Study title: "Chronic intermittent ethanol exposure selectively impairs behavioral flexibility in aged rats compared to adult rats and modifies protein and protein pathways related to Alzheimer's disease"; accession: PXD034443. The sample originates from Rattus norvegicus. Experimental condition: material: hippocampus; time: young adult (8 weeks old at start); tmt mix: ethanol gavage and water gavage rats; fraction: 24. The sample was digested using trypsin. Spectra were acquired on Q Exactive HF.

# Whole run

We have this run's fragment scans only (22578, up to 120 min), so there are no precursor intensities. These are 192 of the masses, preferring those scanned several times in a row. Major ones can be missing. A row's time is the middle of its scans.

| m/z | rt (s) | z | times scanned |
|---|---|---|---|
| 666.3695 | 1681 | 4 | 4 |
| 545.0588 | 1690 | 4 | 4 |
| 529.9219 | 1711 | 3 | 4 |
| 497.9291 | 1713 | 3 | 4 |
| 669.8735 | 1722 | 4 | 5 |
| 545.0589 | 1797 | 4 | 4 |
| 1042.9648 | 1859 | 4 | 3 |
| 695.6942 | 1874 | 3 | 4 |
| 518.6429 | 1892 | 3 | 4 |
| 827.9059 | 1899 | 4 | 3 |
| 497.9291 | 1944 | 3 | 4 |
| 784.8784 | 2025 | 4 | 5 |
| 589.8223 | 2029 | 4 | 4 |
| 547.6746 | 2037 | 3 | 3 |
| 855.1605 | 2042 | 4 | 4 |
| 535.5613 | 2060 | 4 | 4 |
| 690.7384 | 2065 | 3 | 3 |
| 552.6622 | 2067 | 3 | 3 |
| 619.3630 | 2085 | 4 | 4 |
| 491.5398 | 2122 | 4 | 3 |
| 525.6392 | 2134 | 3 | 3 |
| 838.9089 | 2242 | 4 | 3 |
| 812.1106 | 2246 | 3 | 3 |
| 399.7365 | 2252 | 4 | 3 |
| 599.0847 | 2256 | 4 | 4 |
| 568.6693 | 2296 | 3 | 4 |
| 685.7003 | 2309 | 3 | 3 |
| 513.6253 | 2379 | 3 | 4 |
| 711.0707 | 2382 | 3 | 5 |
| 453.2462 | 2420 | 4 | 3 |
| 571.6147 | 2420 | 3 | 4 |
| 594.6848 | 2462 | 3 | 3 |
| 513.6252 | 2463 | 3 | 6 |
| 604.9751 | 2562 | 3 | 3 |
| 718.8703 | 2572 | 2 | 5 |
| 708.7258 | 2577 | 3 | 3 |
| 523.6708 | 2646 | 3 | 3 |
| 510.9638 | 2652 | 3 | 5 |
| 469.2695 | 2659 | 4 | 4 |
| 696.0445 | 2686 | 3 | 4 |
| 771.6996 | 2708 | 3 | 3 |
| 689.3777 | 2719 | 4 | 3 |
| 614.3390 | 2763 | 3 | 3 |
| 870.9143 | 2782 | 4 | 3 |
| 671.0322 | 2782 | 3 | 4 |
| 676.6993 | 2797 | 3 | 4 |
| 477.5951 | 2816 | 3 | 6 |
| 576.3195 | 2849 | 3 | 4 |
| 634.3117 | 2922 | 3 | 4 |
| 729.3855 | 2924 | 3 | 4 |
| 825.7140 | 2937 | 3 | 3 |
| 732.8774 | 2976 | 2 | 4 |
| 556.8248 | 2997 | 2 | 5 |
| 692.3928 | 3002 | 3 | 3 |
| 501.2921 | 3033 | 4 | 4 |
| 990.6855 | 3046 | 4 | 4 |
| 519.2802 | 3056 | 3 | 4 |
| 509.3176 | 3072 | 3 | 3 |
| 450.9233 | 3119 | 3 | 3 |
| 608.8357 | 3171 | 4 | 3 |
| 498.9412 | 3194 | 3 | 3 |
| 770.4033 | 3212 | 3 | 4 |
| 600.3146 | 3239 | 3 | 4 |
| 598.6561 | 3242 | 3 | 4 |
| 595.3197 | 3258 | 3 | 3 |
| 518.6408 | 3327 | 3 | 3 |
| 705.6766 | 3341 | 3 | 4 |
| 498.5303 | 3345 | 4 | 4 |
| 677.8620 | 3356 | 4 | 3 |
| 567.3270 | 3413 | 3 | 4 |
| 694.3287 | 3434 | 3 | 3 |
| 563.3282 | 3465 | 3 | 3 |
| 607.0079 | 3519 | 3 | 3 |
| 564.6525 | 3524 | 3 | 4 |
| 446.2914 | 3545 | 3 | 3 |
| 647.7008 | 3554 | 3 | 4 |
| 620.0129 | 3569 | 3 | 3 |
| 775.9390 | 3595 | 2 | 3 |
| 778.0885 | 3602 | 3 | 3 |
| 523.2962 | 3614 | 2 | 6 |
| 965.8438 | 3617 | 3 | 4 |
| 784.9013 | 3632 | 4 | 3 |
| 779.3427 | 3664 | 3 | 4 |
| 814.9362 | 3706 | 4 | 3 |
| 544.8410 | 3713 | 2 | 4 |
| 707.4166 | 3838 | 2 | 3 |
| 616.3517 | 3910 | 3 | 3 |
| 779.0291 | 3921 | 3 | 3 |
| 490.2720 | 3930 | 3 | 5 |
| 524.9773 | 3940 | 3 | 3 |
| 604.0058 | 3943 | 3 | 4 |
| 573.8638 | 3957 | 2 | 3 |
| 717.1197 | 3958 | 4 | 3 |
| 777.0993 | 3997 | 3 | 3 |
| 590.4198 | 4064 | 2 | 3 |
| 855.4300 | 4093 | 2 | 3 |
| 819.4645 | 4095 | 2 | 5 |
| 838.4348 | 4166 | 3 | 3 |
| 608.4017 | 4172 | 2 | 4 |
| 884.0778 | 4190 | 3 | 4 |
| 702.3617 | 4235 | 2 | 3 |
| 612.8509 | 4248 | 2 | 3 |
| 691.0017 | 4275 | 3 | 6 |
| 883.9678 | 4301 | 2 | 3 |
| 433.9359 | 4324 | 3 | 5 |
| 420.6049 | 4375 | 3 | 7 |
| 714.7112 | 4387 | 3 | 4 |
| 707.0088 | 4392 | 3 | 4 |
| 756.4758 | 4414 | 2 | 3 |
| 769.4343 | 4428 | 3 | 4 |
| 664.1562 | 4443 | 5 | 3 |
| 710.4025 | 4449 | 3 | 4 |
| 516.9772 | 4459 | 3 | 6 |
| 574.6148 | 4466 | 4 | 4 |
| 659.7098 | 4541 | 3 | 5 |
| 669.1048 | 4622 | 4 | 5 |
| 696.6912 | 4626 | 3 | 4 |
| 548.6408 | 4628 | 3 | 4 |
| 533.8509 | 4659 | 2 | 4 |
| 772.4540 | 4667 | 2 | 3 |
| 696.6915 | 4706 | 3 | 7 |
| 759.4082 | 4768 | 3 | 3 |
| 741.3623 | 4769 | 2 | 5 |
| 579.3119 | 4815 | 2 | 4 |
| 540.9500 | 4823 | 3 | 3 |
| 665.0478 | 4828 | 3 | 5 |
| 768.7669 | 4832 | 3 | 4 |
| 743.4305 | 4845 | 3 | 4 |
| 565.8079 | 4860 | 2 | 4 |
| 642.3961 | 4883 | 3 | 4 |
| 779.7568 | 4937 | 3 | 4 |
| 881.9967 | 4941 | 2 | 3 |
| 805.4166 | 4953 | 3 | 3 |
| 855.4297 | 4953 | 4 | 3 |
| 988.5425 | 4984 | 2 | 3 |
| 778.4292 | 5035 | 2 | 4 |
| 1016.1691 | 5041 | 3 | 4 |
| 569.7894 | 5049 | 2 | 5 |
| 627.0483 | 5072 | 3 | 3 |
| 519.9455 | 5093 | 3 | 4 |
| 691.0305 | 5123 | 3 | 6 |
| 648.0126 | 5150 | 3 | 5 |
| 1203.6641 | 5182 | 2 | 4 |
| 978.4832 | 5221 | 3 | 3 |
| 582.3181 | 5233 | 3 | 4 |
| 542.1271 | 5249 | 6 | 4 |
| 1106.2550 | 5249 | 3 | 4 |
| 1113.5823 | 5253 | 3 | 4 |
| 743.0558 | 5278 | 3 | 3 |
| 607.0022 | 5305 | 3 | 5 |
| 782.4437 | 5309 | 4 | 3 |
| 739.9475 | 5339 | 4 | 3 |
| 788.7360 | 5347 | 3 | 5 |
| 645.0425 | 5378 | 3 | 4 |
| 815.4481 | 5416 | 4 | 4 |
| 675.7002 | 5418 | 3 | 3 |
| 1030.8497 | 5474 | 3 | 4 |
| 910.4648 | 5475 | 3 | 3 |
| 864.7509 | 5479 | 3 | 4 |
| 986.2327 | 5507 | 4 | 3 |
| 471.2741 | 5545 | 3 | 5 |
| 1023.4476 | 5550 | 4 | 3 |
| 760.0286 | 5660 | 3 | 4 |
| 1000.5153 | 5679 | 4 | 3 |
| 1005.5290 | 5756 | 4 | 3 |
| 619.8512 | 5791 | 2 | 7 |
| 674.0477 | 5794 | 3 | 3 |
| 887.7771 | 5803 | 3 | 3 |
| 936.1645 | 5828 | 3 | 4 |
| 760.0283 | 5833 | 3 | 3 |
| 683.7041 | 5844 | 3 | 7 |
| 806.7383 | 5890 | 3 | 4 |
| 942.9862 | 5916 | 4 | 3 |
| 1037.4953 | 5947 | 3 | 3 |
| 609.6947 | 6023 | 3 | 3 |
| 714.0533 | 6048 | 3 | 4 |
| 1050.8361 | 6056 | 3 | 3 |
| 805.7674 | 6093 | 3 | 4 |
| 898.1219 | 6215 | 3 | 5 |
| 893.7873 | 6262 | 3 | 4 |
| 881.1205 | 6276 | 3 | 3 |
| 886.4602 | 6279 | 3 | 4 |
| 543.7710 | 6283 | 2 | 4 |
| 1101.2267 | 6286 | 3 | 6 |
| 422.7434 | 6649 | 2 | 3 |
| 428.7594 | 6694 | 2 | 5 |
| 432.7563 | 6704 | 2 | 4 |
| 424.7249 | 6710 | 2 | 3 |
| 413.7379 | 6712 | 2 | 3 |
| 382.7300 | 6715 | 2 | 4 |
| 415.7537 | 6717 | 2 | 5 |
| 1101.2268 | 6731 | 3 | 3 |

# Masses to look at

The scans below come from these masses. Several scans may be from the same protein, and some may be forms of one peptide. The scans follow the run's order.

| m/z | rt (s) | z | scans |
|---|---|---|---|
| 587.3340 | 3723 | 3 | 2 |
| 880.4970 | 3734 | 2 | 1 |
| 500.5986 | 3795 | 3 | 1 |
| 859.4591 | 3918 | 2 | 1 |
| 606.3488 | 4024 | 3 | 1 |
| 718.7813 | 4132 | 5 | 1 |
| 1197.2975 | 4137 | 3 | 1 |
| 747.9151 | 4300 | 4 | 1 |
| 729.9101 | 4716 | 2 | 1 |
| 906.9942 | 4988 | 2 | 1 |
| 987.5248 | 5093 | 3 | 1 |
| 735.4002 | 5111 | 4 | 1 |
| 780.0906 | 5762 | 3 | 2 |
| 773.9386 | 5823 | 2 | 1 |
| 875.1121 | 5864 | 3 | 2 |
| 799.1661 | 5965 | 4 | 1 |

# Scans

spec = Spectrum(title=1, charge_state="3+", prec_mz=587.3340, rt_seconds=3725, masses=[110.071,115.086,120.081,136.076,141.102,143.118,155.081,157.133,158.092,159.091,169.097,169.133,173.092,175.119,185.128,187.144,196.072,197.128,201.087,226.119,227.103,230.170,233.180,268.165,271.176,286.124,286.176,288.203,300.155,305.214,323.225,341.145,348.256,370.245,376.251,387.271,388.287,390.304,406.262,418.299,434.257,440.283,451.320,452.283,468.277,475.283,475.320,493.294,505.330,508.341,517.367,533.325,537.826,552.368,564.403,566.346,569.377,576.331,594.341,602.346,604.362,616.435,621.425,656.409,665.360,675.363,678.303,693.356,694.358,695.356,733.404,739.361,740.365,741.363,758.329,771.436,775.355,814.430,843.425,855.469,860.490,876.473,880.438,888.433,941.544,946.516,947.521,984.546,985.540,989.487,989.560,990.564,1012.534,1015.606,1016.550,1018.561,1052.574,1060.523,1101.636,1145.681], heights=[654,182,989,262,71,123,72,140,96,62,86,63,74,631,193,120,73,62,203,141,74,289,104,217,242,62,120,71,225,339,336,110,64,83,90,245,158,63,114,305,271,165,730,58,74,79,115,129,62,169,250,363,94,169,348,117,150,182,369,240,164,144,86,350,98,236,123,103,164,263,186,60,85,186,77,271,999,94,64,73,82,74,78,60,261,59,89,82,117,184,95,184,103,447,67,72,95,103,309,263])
Explained peaks: y1+ (175.119); y2+ (288.203); y5+ (569.377); y6+ (656.409); y7+ (771.436); y9+ (941.544); b1+ (406.262); b2+ (493.294); b3+ (594.341); b6+ (876.473); b7+ (989.560); y1-NH3+ (158.092); y2-NH3+ (271.176); y10-NH3+ (1052.574); b2-H2O+ (475.283); b3-H2O+ (576.331); a3+ (566.346); whole tag (305.214)
Proposed peptide: (+304.21)-TSTPQGLDSPALLR (confident)

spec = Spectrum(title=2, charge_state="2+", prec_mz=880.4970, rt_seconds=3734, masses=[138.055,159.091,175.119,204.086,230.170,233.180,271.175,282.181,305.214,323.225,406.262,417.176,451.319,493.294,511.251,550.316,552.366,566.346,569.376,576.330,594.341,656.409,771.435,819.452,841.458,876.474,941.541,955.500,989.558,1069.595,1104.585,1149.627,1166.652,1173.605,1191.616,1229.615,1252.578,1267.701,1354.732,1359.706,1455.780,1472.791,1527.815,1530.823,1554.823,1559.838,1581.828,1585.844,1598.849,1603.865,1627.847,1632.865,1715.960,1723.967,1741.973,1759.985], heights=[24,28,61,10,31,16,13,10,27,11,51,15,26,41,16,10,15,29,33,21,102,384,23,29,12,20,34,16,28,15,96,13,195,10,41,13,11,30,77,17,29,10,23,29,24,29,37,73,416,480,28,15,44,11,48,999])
The same neutral mass as scan 1, at another charge and at about the same time. The peaks in common include that scan's b3+, b6+, b7+, y1+, y5+, y6+, y7+ and y9+.
Explained peaks: y1+ (175.119); y5+ (569.376); y6+ (656.409); y7+ (771.435); y9+ (941.541); y10+ (1069.595); y11+ (1166.652); y12+ (1267.701); y13+ (1354.732); b1+ (406.262); b2+ (493.294); b3+ (594.341); b5+ (819.452); b6+ (876.474); b7+ (989.558); b8+ (1104.585); b9+ (1191.616); b11+ (1359.706); b12+ (1472.791); y2-NH3+ (271.175); y11-NH3+ (1149.627); b3-H2O+ (576.330); b9-H2O+ (1173.605); a3+ (566.346); precursor+ (1759.985); PAL internal (282.181); PQGLD internal (511.251); whole tag (305.214)
Proposed peptide: (+304.21)-TSTPQGLDSPALLR (confident)

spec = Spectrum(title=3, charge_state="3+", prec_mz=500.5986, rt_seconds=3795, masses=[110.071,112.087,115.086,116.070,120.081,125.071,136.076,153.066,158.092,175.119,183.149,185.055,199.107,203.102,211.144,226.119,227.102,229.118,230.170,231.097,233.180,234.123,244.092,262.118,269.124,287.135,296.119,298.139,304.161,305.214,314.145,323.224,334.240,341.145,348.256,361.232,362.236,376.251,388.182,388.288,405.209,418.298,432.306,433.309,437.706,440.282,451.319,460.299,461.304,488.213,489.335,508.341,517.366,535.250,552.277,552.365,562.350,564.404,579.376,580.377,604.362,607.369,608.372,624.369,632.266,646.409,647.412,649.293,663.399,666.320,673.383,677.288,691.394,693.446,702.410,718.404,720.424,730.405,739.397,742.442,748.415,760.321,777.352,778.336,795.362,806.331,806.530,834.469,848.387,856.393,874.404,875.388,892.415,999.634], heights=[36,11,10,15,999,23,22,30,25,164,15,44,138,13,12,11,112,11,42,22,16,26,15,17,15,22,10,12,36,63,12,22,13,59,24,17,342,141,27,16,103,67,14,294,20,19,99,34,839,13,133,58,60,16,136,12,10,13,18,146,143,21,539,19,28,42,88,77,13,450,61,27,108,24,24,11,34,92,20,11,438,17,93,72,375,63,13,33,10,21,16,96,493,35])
Explained peaks: y1+ (175.119); y2+ (304.161); y3+ (405.209); y4+ (552.277); y5+ (666.320); y6+ (795.362); y7+ (892.415); b1+ (362.236); b2+ (461.304); b3+ (608.372); b5+ (834.469); y1-NH3+ (158.092); y2-NH3+ (287.135); y3-NH3+ (388.182); y4-NH3+ (535.250); y5-NH3+ (649.293); y6-H2O+ (777.352); y6-NH3+ (778.336); y7-H2O+ (874.404); y7-NH3+ (875.388); y7-H2O++ (437.706); a1+ (334.240); a2+ (433.309); a3+ (580.377); PE-CO internal (199.107); TE-CO internal (203.102); PE internal (227.102); TE internal (231.097); NF-CO internal (234.123); EN internal (244.092); NF internal (262.118); PEN internal (341.145); FPEN internal (488.213); immonium R-NH3 (112.087); immonium F (120.081); whole tag (305.214)
Proposed peptide: (+304.21)-GVFPENFTER (confident)

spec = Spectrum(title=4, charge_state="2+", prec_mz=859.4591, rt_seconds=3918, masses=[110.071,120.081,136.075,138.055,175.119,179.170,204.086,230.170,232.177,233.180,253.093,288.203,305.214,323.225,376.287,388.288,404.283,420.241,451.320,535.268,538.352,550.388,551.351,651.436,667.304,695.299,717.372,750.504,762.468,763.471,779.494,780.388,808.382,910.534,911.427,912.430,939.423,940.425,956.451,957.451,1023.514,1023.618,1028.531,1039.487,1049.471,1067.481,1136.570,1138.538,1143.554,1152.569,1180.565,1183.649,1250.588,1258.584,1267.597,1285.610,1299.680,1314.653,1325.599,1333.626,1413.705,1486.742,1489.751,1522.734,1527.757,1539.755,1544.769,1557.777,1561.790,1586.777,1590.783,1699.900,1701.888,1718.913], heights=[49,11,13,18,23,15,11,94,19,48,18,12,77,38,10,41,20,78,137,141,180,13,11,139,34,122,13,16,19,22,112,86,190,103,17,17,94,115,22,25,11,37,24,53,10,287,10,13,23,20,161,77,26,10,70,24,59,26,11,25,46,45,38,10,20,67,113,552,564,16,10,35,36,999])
Explained peaks: y1+ (451.320); y2+ (538.352); y3+ (651.436); y4+ (779.494); y5+ (910.534); y6+ (1023.618); y7+ (1183.649); b1+ (420.241); b2+ (535.268); b3+ (695.299); b4+ (808.382); b5+ (939.423); b6+ (1067.481); b7+ (1180.565); b8+ (1267.597); y4-NH3+ (762.468); b6-H2O+ (1049.471); a3+ (667.304); a4+ (780.388); a5+ (911.427); a6+ (1039.487); a7+ (1152.569); whole tag (305.214); a5+ iso1 (912.430)
Proposed peptide: (+304.21)-DDC(+57.02)LMQLSK(+304.21) (confident)

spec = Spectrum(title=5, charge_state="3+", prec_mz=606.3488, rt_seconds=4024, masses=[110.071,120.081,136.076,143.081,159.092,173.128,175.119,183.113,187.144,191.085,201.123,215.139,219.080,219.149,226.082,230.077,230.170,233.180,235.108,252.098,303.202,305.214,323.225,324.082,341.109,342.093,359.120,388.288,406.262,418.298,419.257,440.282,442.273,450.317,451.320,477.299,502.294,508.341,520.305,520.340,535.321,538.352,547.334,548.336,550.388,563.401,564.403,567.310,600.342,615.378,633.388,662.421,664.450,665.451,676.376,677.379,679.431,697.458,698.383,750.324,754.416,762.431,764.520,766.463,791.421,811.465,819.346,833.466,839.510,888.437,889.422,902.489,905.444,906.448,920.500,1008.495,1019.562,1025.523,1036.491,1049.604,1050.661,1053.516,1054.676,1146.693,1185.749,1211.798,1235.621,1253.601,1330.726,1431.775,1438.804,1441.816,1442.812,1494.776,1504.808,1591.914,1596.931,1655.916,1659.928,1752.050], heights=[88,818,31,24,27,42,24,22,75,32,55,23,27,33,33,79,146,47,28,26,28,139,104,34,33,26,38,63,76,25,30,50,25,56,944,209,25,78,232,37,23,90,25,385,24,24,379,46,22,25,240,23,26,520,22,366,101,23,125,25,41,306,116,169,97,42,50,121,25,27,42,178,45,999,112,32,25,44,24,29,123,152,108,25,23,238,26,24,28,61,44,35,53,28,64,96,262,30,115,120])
Explained peaks: y1+ (451.320); y2+ (564.403); y3+ (665.451); y4+ (764.520); b1+ (406.262); b2+ (477.299); b3+ (548.336); b4+ (677.379); b5+ (791.421); b6+ (906.448); b7+ (1053.516); b6-H2O+ (888.437); b6-NH3+ (889.422); b7-NH3+ (1036.491); b9-H2O+ (1235.621); a3+ (520.340); a7+ (1025.523); precursor-H2O+++ (600.342); AA internal (143.081); VT-CO internal (173.128); VT-H2O internal (183.113); TL-CO internal (187.144); VT internal (201.123); TL internal (215.139); ND internal (230.077); END-H2O internal (341.109); END internal (359.120); immonium F (120.081); whole tag (305.214)
Proposed peptide: (+304.21)-TAAENDFVTLK(+304.21) (confident)

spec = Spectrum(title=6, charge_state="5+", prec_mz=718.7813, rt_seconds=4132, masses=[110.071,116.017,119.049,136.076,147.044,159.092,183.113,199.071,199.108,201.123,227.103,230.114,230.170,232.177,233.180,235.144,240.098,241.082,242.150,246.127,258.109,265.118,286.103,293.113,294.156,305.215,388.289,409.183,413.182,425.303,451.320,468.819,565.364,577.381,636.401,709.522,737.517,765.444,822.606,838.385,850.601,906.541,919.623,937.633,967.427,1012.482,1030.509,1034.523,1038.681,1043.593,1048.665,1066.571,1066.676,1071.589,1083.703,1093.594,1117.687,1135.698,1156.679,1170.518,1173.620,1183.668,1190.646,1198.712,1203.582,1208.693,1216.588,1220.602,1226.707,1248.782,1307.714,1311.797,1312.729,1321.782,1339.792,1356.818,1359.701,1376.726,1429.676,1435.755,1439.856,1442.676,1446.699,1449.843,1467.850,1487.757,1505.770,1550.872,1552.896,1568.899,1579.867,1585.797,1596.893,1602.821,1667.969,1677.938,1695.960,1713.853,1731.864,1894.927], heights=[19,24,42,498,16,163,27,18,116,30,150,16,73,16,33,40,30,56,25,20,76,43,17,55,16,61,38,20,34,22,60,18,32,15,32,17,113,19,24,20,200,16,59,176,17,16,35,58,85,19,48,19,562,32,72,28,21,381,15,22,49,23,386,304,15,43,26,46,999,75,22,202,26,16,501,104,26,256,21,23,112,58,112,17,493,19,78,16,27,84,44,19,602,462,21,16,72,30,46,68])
Explained peaks: y1+ (451.320); y2+ (565.364); y3+ (636.401); y4+ (765.444); y7+ (1093.594); y8+ (1190.646); y9+ (1376.726); y10+ (1505.770); y11+ (1602.821); y12+ (1731.864); y13+ (1894.927); b1+ (737.517); b2+ (850.601); b3+ (937.633); b4+ (1066.676); b5+ (1226.707); b6+ (1339.792); b7+ (1467.850); b8+ (1596.893); b9+ (1695.960); y8-NH3+ (1173.620); y9-NH3+ (1359.701); y10-H2O+ (1487.757); y11-NH3+ (1585.797); y12-H2O+ (1713.853); b3-H2O+ (919.623); b4-H2O+ (1048.665); b5-H2O+ (1208.693); b6-H2O+ (1321.782); b7-H2O+ (1449.843); b8-NH3+ (1579.867); b9-H2O+ (1677.938); a1+ (709.522); a2+ (822.606); a4+ (1038.681); a5+ (1198.712); a6+ (1311.797); a7+ (1439.856); a8+ (1568.899); a9+ (1667.969); LS-H2O internal (183.113); EP-CO internal (199.108); LS internal (201.123); EP internal (227.103); QE-CO internal (230.114); QE-H2O internal (240.098); LQ internal (242.150); QE internal (258.109); YE-CO internal (265.118); YE internal (293.113); PEW internal (413.182); immonium Y (136.076); immonium W (159.092); whole tag (305.215)
Proposed peptide: (+304.21)-K(+304.21)LSEC(+57.02)LQEVYEPEWPGRDEANK(+304.21) (confident)

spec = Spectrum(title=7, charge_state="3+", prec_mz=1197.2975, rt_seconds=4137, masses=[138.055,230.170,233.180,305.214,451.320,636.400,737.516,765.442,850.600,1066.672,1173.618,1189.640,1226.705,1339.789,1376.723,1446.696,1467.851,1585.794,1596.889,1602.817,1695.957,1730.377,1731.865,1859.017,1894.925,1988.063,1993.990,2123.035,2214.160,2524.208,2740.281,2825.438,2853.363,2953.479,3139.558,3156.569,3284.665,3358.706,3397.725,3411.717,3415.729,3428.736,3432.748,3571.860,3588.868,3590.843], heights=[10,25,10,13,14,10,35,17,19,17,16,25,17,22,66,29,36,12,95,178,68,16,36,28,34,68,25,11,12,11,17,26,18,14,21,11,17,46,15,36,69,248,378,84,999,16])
Same neutral mass as scan 6, at another charge and at about the same time. Recurring here: that scan's b9+, y1+, y3+, y4+, y9+, y11+, y12+ and y13+.
Explained peaks: y1+ (451.320); y3+ (636.400); y4+ (765.442); y9+ (1376.723); y11+ (1602.817); y12+ (1731.865); y13+ (1894.925); y14+ (1993.990); y15+ (2123.035); y18+ (2524.208); y20+ (2740.281); y21+ (2853.363); b1+ (737.516); b2+ (850.600); b4+ (1066.672); b5+ (1226.705); b6+ (1339.789); b7+ (1467.851); b8+ (1596.889); b9+ (1695.957); b10+ (1859.017); b11+ (1988.063); b13+ (2214.160); b18+ (2825.438); b21+ (3139.558); y8-NH3+ (1173.618); y11-NH3+ (1585.794); whole tag (305.214)
Proposed peptide: (+304.21)-K(+304.21)LSEC(+57.02)LQEVYEPEWPGRDEANK(+304.21) (confident)

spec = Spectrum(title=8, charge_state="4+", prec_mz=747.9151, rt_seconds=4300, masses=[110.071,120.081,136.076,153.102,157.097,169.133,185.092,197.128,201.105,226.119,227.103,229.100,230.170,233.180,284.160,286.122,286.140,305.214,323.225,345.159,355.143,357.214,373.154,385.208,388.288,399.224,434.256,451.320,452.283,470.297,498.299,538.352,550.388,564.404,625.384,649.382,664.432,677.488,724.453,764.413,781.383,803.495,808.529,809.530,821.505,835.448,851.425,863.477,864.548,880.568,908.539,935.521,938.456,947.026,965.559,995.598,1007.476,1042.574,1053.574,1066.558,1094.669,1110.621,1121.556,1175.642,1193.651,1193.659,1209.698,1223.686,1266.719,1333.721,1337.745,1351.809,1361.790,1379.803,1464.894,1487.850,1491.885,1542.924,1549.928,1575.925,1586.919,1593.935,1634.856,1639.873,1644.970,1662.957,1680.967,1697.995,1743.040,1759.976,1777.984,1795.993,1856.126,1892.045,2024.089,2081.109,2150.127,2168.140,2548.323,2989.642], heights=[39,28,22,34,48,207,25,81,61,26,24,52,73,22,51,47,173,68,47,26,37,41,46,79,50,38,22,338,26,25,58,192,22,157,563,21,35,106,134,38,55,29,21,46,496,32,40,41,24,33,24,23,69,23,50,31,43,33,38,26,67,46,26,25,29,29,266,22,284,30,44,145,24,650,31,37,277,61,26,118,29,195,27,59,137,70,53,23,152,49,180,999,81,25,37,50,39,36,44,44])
Explained peaks: y1+ (451.320); y2+ (538.352); y3+ (625.384); y4+ (724.453); y5+ (821.505); y6+ (908.539); y7+ (965.559); y9+ (1193.651); b1+ (434.256); b3+ (995.598); b4+ (1094.669); b5+ (1209.698); b6+ (1266.719); b7+ (1379.803); b9+ (1593.935); b10+ (1680.967); b11+ (1795.993); b12++ (947.026); b13+ (2024.089); b14+ (2081.109); b15+ (2168.140); y5-H2O+ (803.495); y9-H2O+ (1175.642); b7-H2O+ (1361.790); b9-H2O+ (1575.925); b10-H2O+ (1662.957); b11-H2O+ (1777.984); b15-H2O+ (2150.127); a7+ (1351.809); SP-CO internal (157.097); PV-CO internal (169.133); SP internal (185.092); PV internal (197.128); PM-CO internal (201.105); PM internal (229.100); SPV internal (284.160); PMG internal (286.122); DGL internal (286.140); PMGS internal (373.154); VDGL internal (385.208); DGLL internal (399.224); whole tag (305.214)
Proposed peptide: (+304.21)-EK(+304.21)EVDGLLTSDPMGSPVSSK(+304.21) (confident)

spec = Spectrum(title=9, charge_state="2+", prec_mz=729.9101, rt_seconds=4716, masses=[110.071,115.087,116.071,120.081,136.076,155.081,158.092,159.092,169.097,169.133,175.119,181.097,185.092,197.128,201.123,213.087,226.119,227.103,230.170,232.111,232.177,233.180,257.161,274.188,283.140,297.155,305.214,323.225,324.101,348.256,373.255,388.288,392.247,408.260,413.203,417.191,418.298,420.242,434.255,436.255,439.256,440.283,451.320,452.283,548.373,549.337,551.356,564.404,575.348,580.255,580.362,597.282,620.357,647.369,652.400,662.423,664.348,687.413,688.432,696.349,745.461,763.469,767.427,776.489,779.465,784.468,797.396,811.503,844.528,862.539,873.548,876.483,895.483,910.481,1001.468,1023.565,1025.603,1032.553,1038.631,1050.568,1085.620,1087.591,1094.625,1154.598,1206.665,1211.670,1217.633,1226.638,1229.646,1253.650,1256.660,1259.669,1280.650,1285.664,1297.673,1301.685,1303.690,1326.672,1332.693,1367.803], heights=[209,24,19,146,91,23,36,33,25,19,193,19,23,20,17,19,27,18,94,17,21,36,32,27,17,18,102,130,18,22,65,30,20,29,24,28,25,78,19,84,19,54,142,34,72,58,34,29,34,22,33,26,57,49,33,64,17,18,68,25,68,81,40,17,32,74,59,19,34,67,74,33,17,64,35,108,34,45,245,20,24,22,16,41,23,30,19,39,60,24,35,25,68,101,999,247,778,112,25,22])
Explained peaks: y1+ (175.119); y2+ (274.188); y4+ (597.282); y5+ (696.349); y6+ (797.396); y7+ (910.481); y8+ (1023.565); b1+ (436.255); b2+ (549.337); b3+ (662.423); b4+ (763.469); b5+ (862.539); b6+ (1025.603); y1-NH3+ (158.092); y2-NH3+ (257.161); y3-NH3+ (417.191); y4-NH3+ (580.255); b4-H2O+ (745.461); b5-H2O+ (844.528); a1+ (408.260); immonium Y (136.076); whole tag (305.214)
Proposed peptide: (+304.21)-MLLTVYC(+57.02)VR (leaning); (+304.21)-MLITVYC(+57.02)VR (doubtful)

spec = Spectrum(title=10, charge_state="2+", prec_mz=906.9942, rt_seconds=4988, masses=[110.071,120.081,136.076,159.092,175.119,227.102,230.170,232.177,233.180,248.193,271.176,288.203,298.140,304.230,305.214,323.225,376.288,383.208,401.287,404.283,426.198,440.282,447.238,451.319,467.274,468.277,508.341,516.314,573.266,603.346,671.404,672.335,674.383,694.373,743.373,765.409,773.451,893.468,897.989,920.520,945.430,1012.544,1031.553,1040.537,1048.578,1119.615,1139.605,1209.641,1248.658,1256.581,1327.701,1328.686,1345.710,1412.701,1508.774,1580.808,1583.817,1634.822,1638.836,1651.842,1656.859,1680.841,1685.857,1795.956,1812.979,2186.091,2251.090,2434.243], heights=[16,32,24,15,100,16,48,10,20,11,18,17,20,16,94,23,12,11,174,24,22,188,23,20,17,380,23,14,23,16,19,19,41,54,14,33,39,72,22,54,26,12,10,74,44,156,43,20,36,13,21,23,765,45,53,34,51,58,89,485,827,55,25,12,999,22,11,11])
Explained peaks: y1+ (175.119); y2+ (288.203); y3+ (401.287); y4+ (516.314); y5+ (603.346); y6+ (674.383); y7+ (773.451); y8+ (920.520); y9+ (1048.578); y10+ (1119.615); y11+ (1248.658); y12+ (1345.710); b1+ (468.277); b3+ (694.373); b4+ (765.409); b5+ (893.468); b6+ (1040.537); b7+ (1139.605); b10+ (1412.701); y2-NH3+ (271.176); y9-NH3+ (1031.553); y12-H2O+ (1327.701); y12-NH3+ (1328.686); a1+ (440.282); a6+ (1012.544); precursor-H2O++ (897.989); precursor+ (1812.979); PE internal (227.102); PEA internal (298.140); PEAQ internal (426.198); PEAQF internal (573.266); PEAQFV internal (672.335); immonium F (120.081); immonium Y (136.076); whole tag (305.214)
Proposed peptide: (+304.21)-YPEAQFVASDILR (confident)

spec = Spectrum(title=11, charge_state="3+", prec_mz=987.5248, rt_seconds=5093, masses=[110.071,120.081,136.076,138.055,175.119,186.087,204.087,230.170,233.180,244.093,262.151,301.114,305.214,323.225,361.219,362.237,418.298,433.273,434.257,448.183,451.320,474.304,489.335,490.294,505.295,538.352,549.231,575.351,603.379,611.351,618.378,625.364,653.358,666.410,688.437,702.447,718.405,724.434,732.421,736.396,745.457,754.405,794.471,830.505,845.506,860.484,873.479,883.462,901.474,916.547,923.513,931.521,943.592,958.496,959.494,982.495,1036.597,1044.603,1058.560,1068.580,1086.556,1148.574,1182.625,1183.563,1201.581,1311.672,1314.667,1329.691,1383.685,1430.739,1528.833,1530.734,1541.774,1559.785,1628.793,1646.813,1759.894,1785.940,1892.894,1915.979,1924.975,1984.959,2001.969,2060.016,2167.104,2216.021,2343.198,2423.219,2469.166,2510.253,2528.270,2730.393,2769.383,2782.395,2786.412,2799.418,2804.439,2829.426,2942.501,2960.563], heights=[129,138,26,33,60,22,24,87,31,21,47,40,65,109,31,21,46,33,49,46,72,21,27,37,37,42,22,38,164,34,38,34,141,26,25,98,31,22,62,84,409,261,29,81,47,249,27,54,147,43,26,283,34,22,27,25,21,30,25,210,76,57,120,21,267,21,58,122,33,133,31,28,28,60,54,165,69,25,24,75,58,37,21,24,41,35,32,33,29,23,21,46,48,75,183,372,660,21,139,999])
Explained peaks: y1+ (451.320); y2+ (538.352); y3+ (666.410); y4+ (794.471); y5+ (923.513); y6+ (1036.597); y12+ (1785.940); y17+ (2343.198); b1+ (434.257); b2+ (505.295); b3+ (618.378); b4+ (732.421); b5+ (845.506); b6+ (916.547); b7+ (1044.603); b14+ (1924.975); b16+ (2167.104); b18+ (2423.219); b19+ (2510.253); precursor+ (2960.563); whole tag (305.214)
Proposed peptide: (+304.21)-EALNLAQMQEQTLQLEQQSK(+304.21), carrying a sodium ion in place of a proton (+21.982 Da) at an undetermined site (tentative)

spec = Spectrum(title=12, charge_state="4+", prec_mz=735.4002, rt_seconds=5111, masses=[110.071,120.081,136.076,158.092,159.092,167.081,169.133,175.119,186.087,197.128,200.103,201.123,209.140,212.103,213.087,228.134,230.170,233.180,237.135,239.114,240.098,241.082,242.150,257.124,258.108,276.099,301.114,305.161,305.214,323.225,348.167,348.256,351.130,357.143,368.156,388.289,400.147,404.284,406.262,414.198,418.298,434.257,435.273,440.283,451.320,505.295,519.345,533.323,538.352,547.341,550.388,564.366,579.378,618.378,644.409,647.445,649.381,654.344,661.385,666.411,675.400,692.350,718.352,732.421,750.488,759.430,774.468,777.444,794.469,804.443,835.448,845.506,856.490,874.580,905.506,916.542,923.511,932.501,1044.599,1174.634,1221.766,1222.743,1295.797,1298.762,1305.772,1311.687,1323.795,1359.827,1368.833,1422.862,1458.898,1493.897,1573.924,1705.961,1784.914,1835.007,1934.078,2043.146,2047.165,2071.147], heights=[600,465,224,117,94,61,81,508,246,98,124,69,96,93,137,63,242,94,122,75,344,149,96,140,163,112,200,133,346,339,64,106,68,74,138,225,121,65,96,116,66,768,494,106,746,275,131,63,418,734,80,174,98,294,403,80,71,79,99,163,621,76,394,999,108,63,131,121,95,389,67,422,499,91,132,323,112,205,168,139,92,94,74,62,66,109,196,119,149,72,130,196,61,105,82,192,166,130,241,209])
Explained peaks: y1+ (451.320); y2+ (538.352); y3+ (666.411); y4+ (794.469); y5+ (923.511); b1+ (434.257); b2+ (505.295); b3+ (618.378); b4+ (732.421); b5+ (845.506); b6+ (916.542); b7+ (1044.599); y3-NH3+ (649.381); y4-NH3+ (777.444); y5-H2O+ (905.506); a1+ (406.262); whole tag (305.214)
Proposed peptide: (+304.21)-EALNLAQMQEQTLQLEQQSK(+304.21) (confident)

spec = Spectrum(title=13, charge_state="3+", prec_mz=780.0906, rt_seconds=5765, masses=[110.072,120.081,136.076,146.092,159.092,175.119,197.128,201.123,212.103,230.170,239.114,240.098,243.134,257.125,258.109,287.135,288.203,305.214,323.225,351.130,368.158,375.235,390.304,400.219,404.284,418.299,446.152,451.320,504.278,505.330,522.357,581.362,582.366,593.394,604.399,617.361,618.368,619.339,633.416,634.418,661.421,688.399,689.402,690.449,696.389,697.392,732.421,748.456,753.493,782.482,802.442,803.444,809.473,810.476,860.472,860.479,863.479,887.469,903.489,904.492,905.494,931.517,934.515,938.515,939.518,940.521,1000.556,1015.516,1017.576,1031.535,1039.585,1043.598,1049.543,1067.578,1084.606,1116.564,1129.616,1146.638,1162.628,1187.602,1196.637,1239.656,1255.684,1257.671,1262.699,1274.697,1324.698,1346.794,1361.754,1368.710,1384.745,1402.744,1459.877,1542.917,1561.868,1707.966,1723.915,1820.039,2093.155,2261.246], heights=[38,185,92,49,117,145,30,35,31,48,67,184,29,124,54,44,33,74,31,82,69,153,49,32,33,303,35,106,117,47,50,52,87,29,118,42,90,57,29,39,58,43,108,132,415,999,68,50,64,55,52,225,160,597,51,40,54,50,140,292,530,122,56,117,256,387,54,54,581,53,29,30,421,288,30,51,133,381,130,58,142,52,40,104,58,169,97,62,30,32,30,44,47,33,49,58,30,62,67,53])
Explained peaks: y1+ (175.119); y2+ (288.203); y3+ (375.235); y4+ (504.278); y5+ (617.361); y6+ (688.399); y7+ (802.442); y8+ (903.489); b1+ (418.299); b2+ (581.362); b3+ (696.389); b4+ (809.473); b5+ (938.515); b6-NH3+ (1049.543); a1+ (390.304); TNA internal (287.135); ITNA internal (400.219); immonium Y (136.076); whole tag (305.214)
Proposed peptide: (+304.21)-LYDIEQQQITNALESIR (confident)

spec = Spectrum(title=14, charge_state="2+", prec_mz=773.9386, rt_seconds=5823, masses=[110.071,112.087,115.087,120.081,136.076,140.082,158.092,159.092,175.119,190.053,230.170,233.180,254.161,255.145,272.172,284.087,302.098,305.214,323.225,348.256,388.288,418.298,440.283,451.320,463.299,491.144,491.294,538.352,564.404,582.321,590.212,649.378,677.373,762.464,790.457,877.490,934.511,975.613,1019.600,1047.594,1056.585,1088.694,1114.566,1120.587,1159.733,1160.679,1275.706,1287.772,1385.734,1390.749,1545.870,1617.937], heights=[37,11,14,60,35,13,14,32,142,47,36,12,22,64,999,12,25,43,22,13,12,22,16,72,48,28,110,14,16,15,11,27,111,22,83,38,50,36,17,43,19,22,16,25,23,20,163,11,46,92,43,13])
Explained peaks: y1+ (175.119); y2+ (272.172); y9+ (1056.585); b1+ (491.294); b2+ (677.373); b3+ (790.457); b4+ (877.490); b5+ (934.511); b6+ (1047.594); b7+ (1160.679); b8+ (1275.706); y1-NH3+ (158.092); y2-H2O+ (254.161); y2-NH3+ (255.145); a1+ (463.299); a2+ (649.378); a3+ (762.464); a6+ (1019.600); immonium R-NH3 (112.087); immonium W (159.092); whole tag (305.214)
Proposed peptide: (+304.21)-WWISGILDPR (confident)

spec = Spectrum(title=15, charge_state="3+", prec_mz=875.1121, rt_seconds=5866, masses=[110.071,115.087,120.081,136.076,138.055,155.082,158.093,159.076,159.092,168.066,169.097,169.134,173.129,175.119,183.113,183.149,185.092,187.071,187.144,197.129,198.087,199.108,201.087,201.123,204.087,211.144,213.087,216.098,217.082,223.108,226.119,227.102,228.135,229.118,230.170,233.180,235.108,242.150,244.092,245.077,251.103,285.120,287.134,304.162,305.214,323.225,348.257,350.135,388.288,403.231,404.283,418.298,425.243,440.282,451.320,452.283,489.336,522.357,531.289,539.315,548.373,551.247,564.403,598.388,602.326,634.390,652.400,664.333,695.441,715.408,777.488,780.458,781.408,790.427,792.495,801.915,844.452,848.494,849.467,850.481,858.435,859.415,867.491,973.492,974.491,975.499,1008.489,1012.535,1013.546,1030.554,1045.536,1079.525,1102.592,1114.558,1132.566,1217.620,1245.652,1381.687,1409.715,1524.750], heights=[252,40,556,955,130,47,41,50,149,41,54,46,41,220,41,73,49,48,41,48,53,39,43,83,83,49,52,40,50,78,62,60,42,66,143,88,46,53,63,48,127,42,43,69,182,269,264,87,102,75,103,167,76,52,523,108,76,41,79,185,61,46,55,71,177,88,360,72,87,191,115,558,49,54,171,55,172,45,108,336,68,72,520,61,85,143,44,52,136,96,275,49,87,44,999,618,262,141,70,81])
Explained peaks: y1+ (175.119); y2+ (304.162); y3+ (403.231); y4+ (531.289); y5+ (602.326); y6+ (715.408); y7+ (844.452); y8+ (973.492); b1+ (452.283); b2+ (539.315); b3+ (652.400); b4+ (780.458); b5+ (867.491); b6+ (1030.554); y1-NH3+ (158.093); y2-NH3+ (287.134); b3-H2O+ (634.390); b6-H2O+ (1012.535); YAD internal (350.135); immonium F (120.081); immonium Y (136.076); whole tag (305.214)
Proposed peptide: (+304.21)-FSLQSYADYISAEELAQVER (confident)

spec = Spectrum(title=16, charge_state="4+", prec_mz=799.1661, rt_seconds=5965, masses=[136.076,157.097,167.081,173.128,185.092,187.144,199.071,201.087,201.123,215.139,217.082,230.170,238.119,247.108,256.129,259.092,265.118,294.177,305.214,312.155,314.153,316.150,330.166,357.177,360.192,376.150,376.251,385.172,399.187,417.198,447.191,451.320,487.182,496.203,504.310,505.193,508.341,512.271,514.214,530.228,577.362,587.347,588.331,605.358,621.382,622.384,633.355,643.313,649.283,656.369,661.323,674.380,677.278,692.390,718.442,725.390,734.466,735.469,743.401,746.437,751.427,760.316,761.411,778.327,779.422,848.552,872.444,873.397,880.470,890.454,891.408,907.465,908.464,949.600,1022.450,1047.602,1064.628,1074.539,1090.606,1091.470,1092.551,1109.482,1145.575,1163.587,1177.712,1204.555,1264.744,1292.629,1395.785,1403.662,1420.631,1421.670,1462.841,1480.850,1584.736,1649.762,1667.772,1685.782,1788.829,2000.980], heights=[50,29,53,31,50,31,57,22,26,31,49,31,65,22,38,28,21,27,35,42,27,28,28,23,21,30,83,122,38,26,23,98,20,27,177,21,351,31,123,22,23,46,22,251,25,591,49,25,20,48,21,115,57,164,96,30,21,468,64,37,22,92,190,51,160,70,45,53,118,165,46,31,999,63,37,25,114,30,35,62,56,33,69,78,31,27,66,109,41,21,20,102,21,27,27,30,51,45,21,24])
Explained peaks: y1+ (451.320); y2+ (508.341); y3+ (622.384); y4+ (735.469); y5+ (848.552); y6+ (949.600); y7+ (1064.628); y8+ (1177.712); y9+ (1264.744); y10+ (1395.785); b1+ (376.251); b2+ (504.310); b3+ (605.358); b4+ (692.390); b5+ (779.422); b6+ (908.464); b8+ (1092.551); b9+ (1163.587); b10+ (1292.629); b11+ (1421.670); b12+ (1584.736); b13+ (1685.782); y4-NH3+ (718.442); y7-NH3+ (1047.602); b3-H2O+ (587.347); b3-NH3+ (588.331); b4-H2O+ (674.380); b5-H2O+ (761.411); b6-H2O+ (890.454); b8-H2O+ (1074.539); b9-H2O+ (1145.575); b11-H2O+ (1403.662); b13-H2O+ (1667.772); a3+ (577.362); a5+ (751.427); a6+ (880.470); PS-CO internal (157.097); PS-H2O internal (167.081); SI-CO internal (173.128); PS internal (185.092); TL-CO internal (187.144); SE-H2O internal (199.071); AE internal (201.087); SI internal (201.123); TL internal (215.139); SE internal (217.082); PSA-H2O internal (238.119); YT-H2O internal (247.108); PSA internal (256.129); EE internal (259.092); YT internal (265.118); IDT-H2O internal (312.155); SID internal (316.150); IDT internal (330.166); EPSA internal (385.172); SIDT internal (417.198); MSID internal (447.191); PSAEE internal (514.214); PSAEEY internal (677.278); immonium Y (136.076); whole tag (305.214)
Proposed peptide: (+304.21)-AQTSSEPSAEEYTLMSIDTIINGK(+304.21) (confident)

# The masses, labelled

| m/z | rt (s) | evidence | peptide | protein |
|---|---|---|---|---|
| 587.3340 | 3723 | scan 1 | (+304.21)-TSTPQGLDSPALLR | Ddi2 |
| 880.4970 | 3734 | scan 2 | (+304.21)-TSTPQGLDSPALLR | Ddi2 |
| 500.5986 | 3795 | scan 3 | (+304.21)-GVFPENFTER | Bin1 |
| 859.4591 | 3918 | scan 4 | (+304.21)-DDC(+57.02)LMQLSK(+304.21) | Cryl1 |
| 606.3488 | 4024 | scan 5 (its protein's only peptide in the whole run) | (+304.21)-TAAENDFVTLK(+304.21) | KRT2 of Homo sapiens (or a close relative), a contaminant (rests on one peptide) |
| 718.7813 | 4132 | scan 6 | (+304.21)-K(+304.21)LSEC(+57.02)LQEVYEPEWPGRDEANK(+304.21) | Bin1 |
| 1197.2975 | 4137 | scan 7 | (+304.21)-K(+304.21)LSEC(+57.02)LQEVYEPEWPGRDEANK(+304.21) | Bin1 |
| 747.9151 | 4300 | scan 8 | (+304.21)-EK(+304.21)EVDGLLTSDPMGSPVSSK(+304.21) | Atxn2l |
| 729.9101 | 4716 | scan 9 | (+304.21)-MLLTVYC(+57.02)VR (I or L uncertain) | Ddi2 |
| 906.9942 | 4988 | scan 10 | (+304.21)-YPEAQFVASDILR | Dnajc7 |
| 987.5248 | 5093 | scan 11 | (+304.21)-EALNLAQMQEQTLQLEQQSK(+304.21) and a sodium ion in place of a proton (+21.982 Da), position not fixed by the fragments (only a guess) | Atad3a, if the peptide is right |
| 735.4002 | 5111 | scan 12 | (+304.21)-EALNLAQMQEQTLQLEQQSK(+304.21) | Atad3a |
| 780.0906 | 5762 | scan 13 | (+304.21)-LYDIEQQQITNALESIR | Cryl1 |
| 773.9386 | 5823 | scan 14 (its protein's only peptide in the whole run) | (+304.21)-WWISGILDPR | Acad10 (rests on one peptide) |
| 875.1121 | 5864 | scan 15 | (+304.21)-FSLQSYADYISAEELAQVER | Rnf123 |
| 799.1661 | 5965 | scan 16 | (+304.21)-AQTSSEPSAEEYTLMSIDTIINGK(+304.21) | Gclc |

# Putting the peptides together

- Scans 1, 2 and 9: 2 peptides of DNA damage inducible 1 homolog 2 (Ddi2, A0A8I5Y0Y2). These scans cover residues 1-9 and 126-139 of its 986 residues.
- Scans 3, 6 and 7: 2 peptides of Myc box-dependent-interacting protein 1 (Bin1, O08839). These scans cover residues 81-102 and 577-586 of its 588 residues.
- Scans 4 and 13: 2 peptides of Lambda-crystallin homolog (Cryl1, Q811X6). These scans cover residues 34-50 and 303-311 of its 319 residues.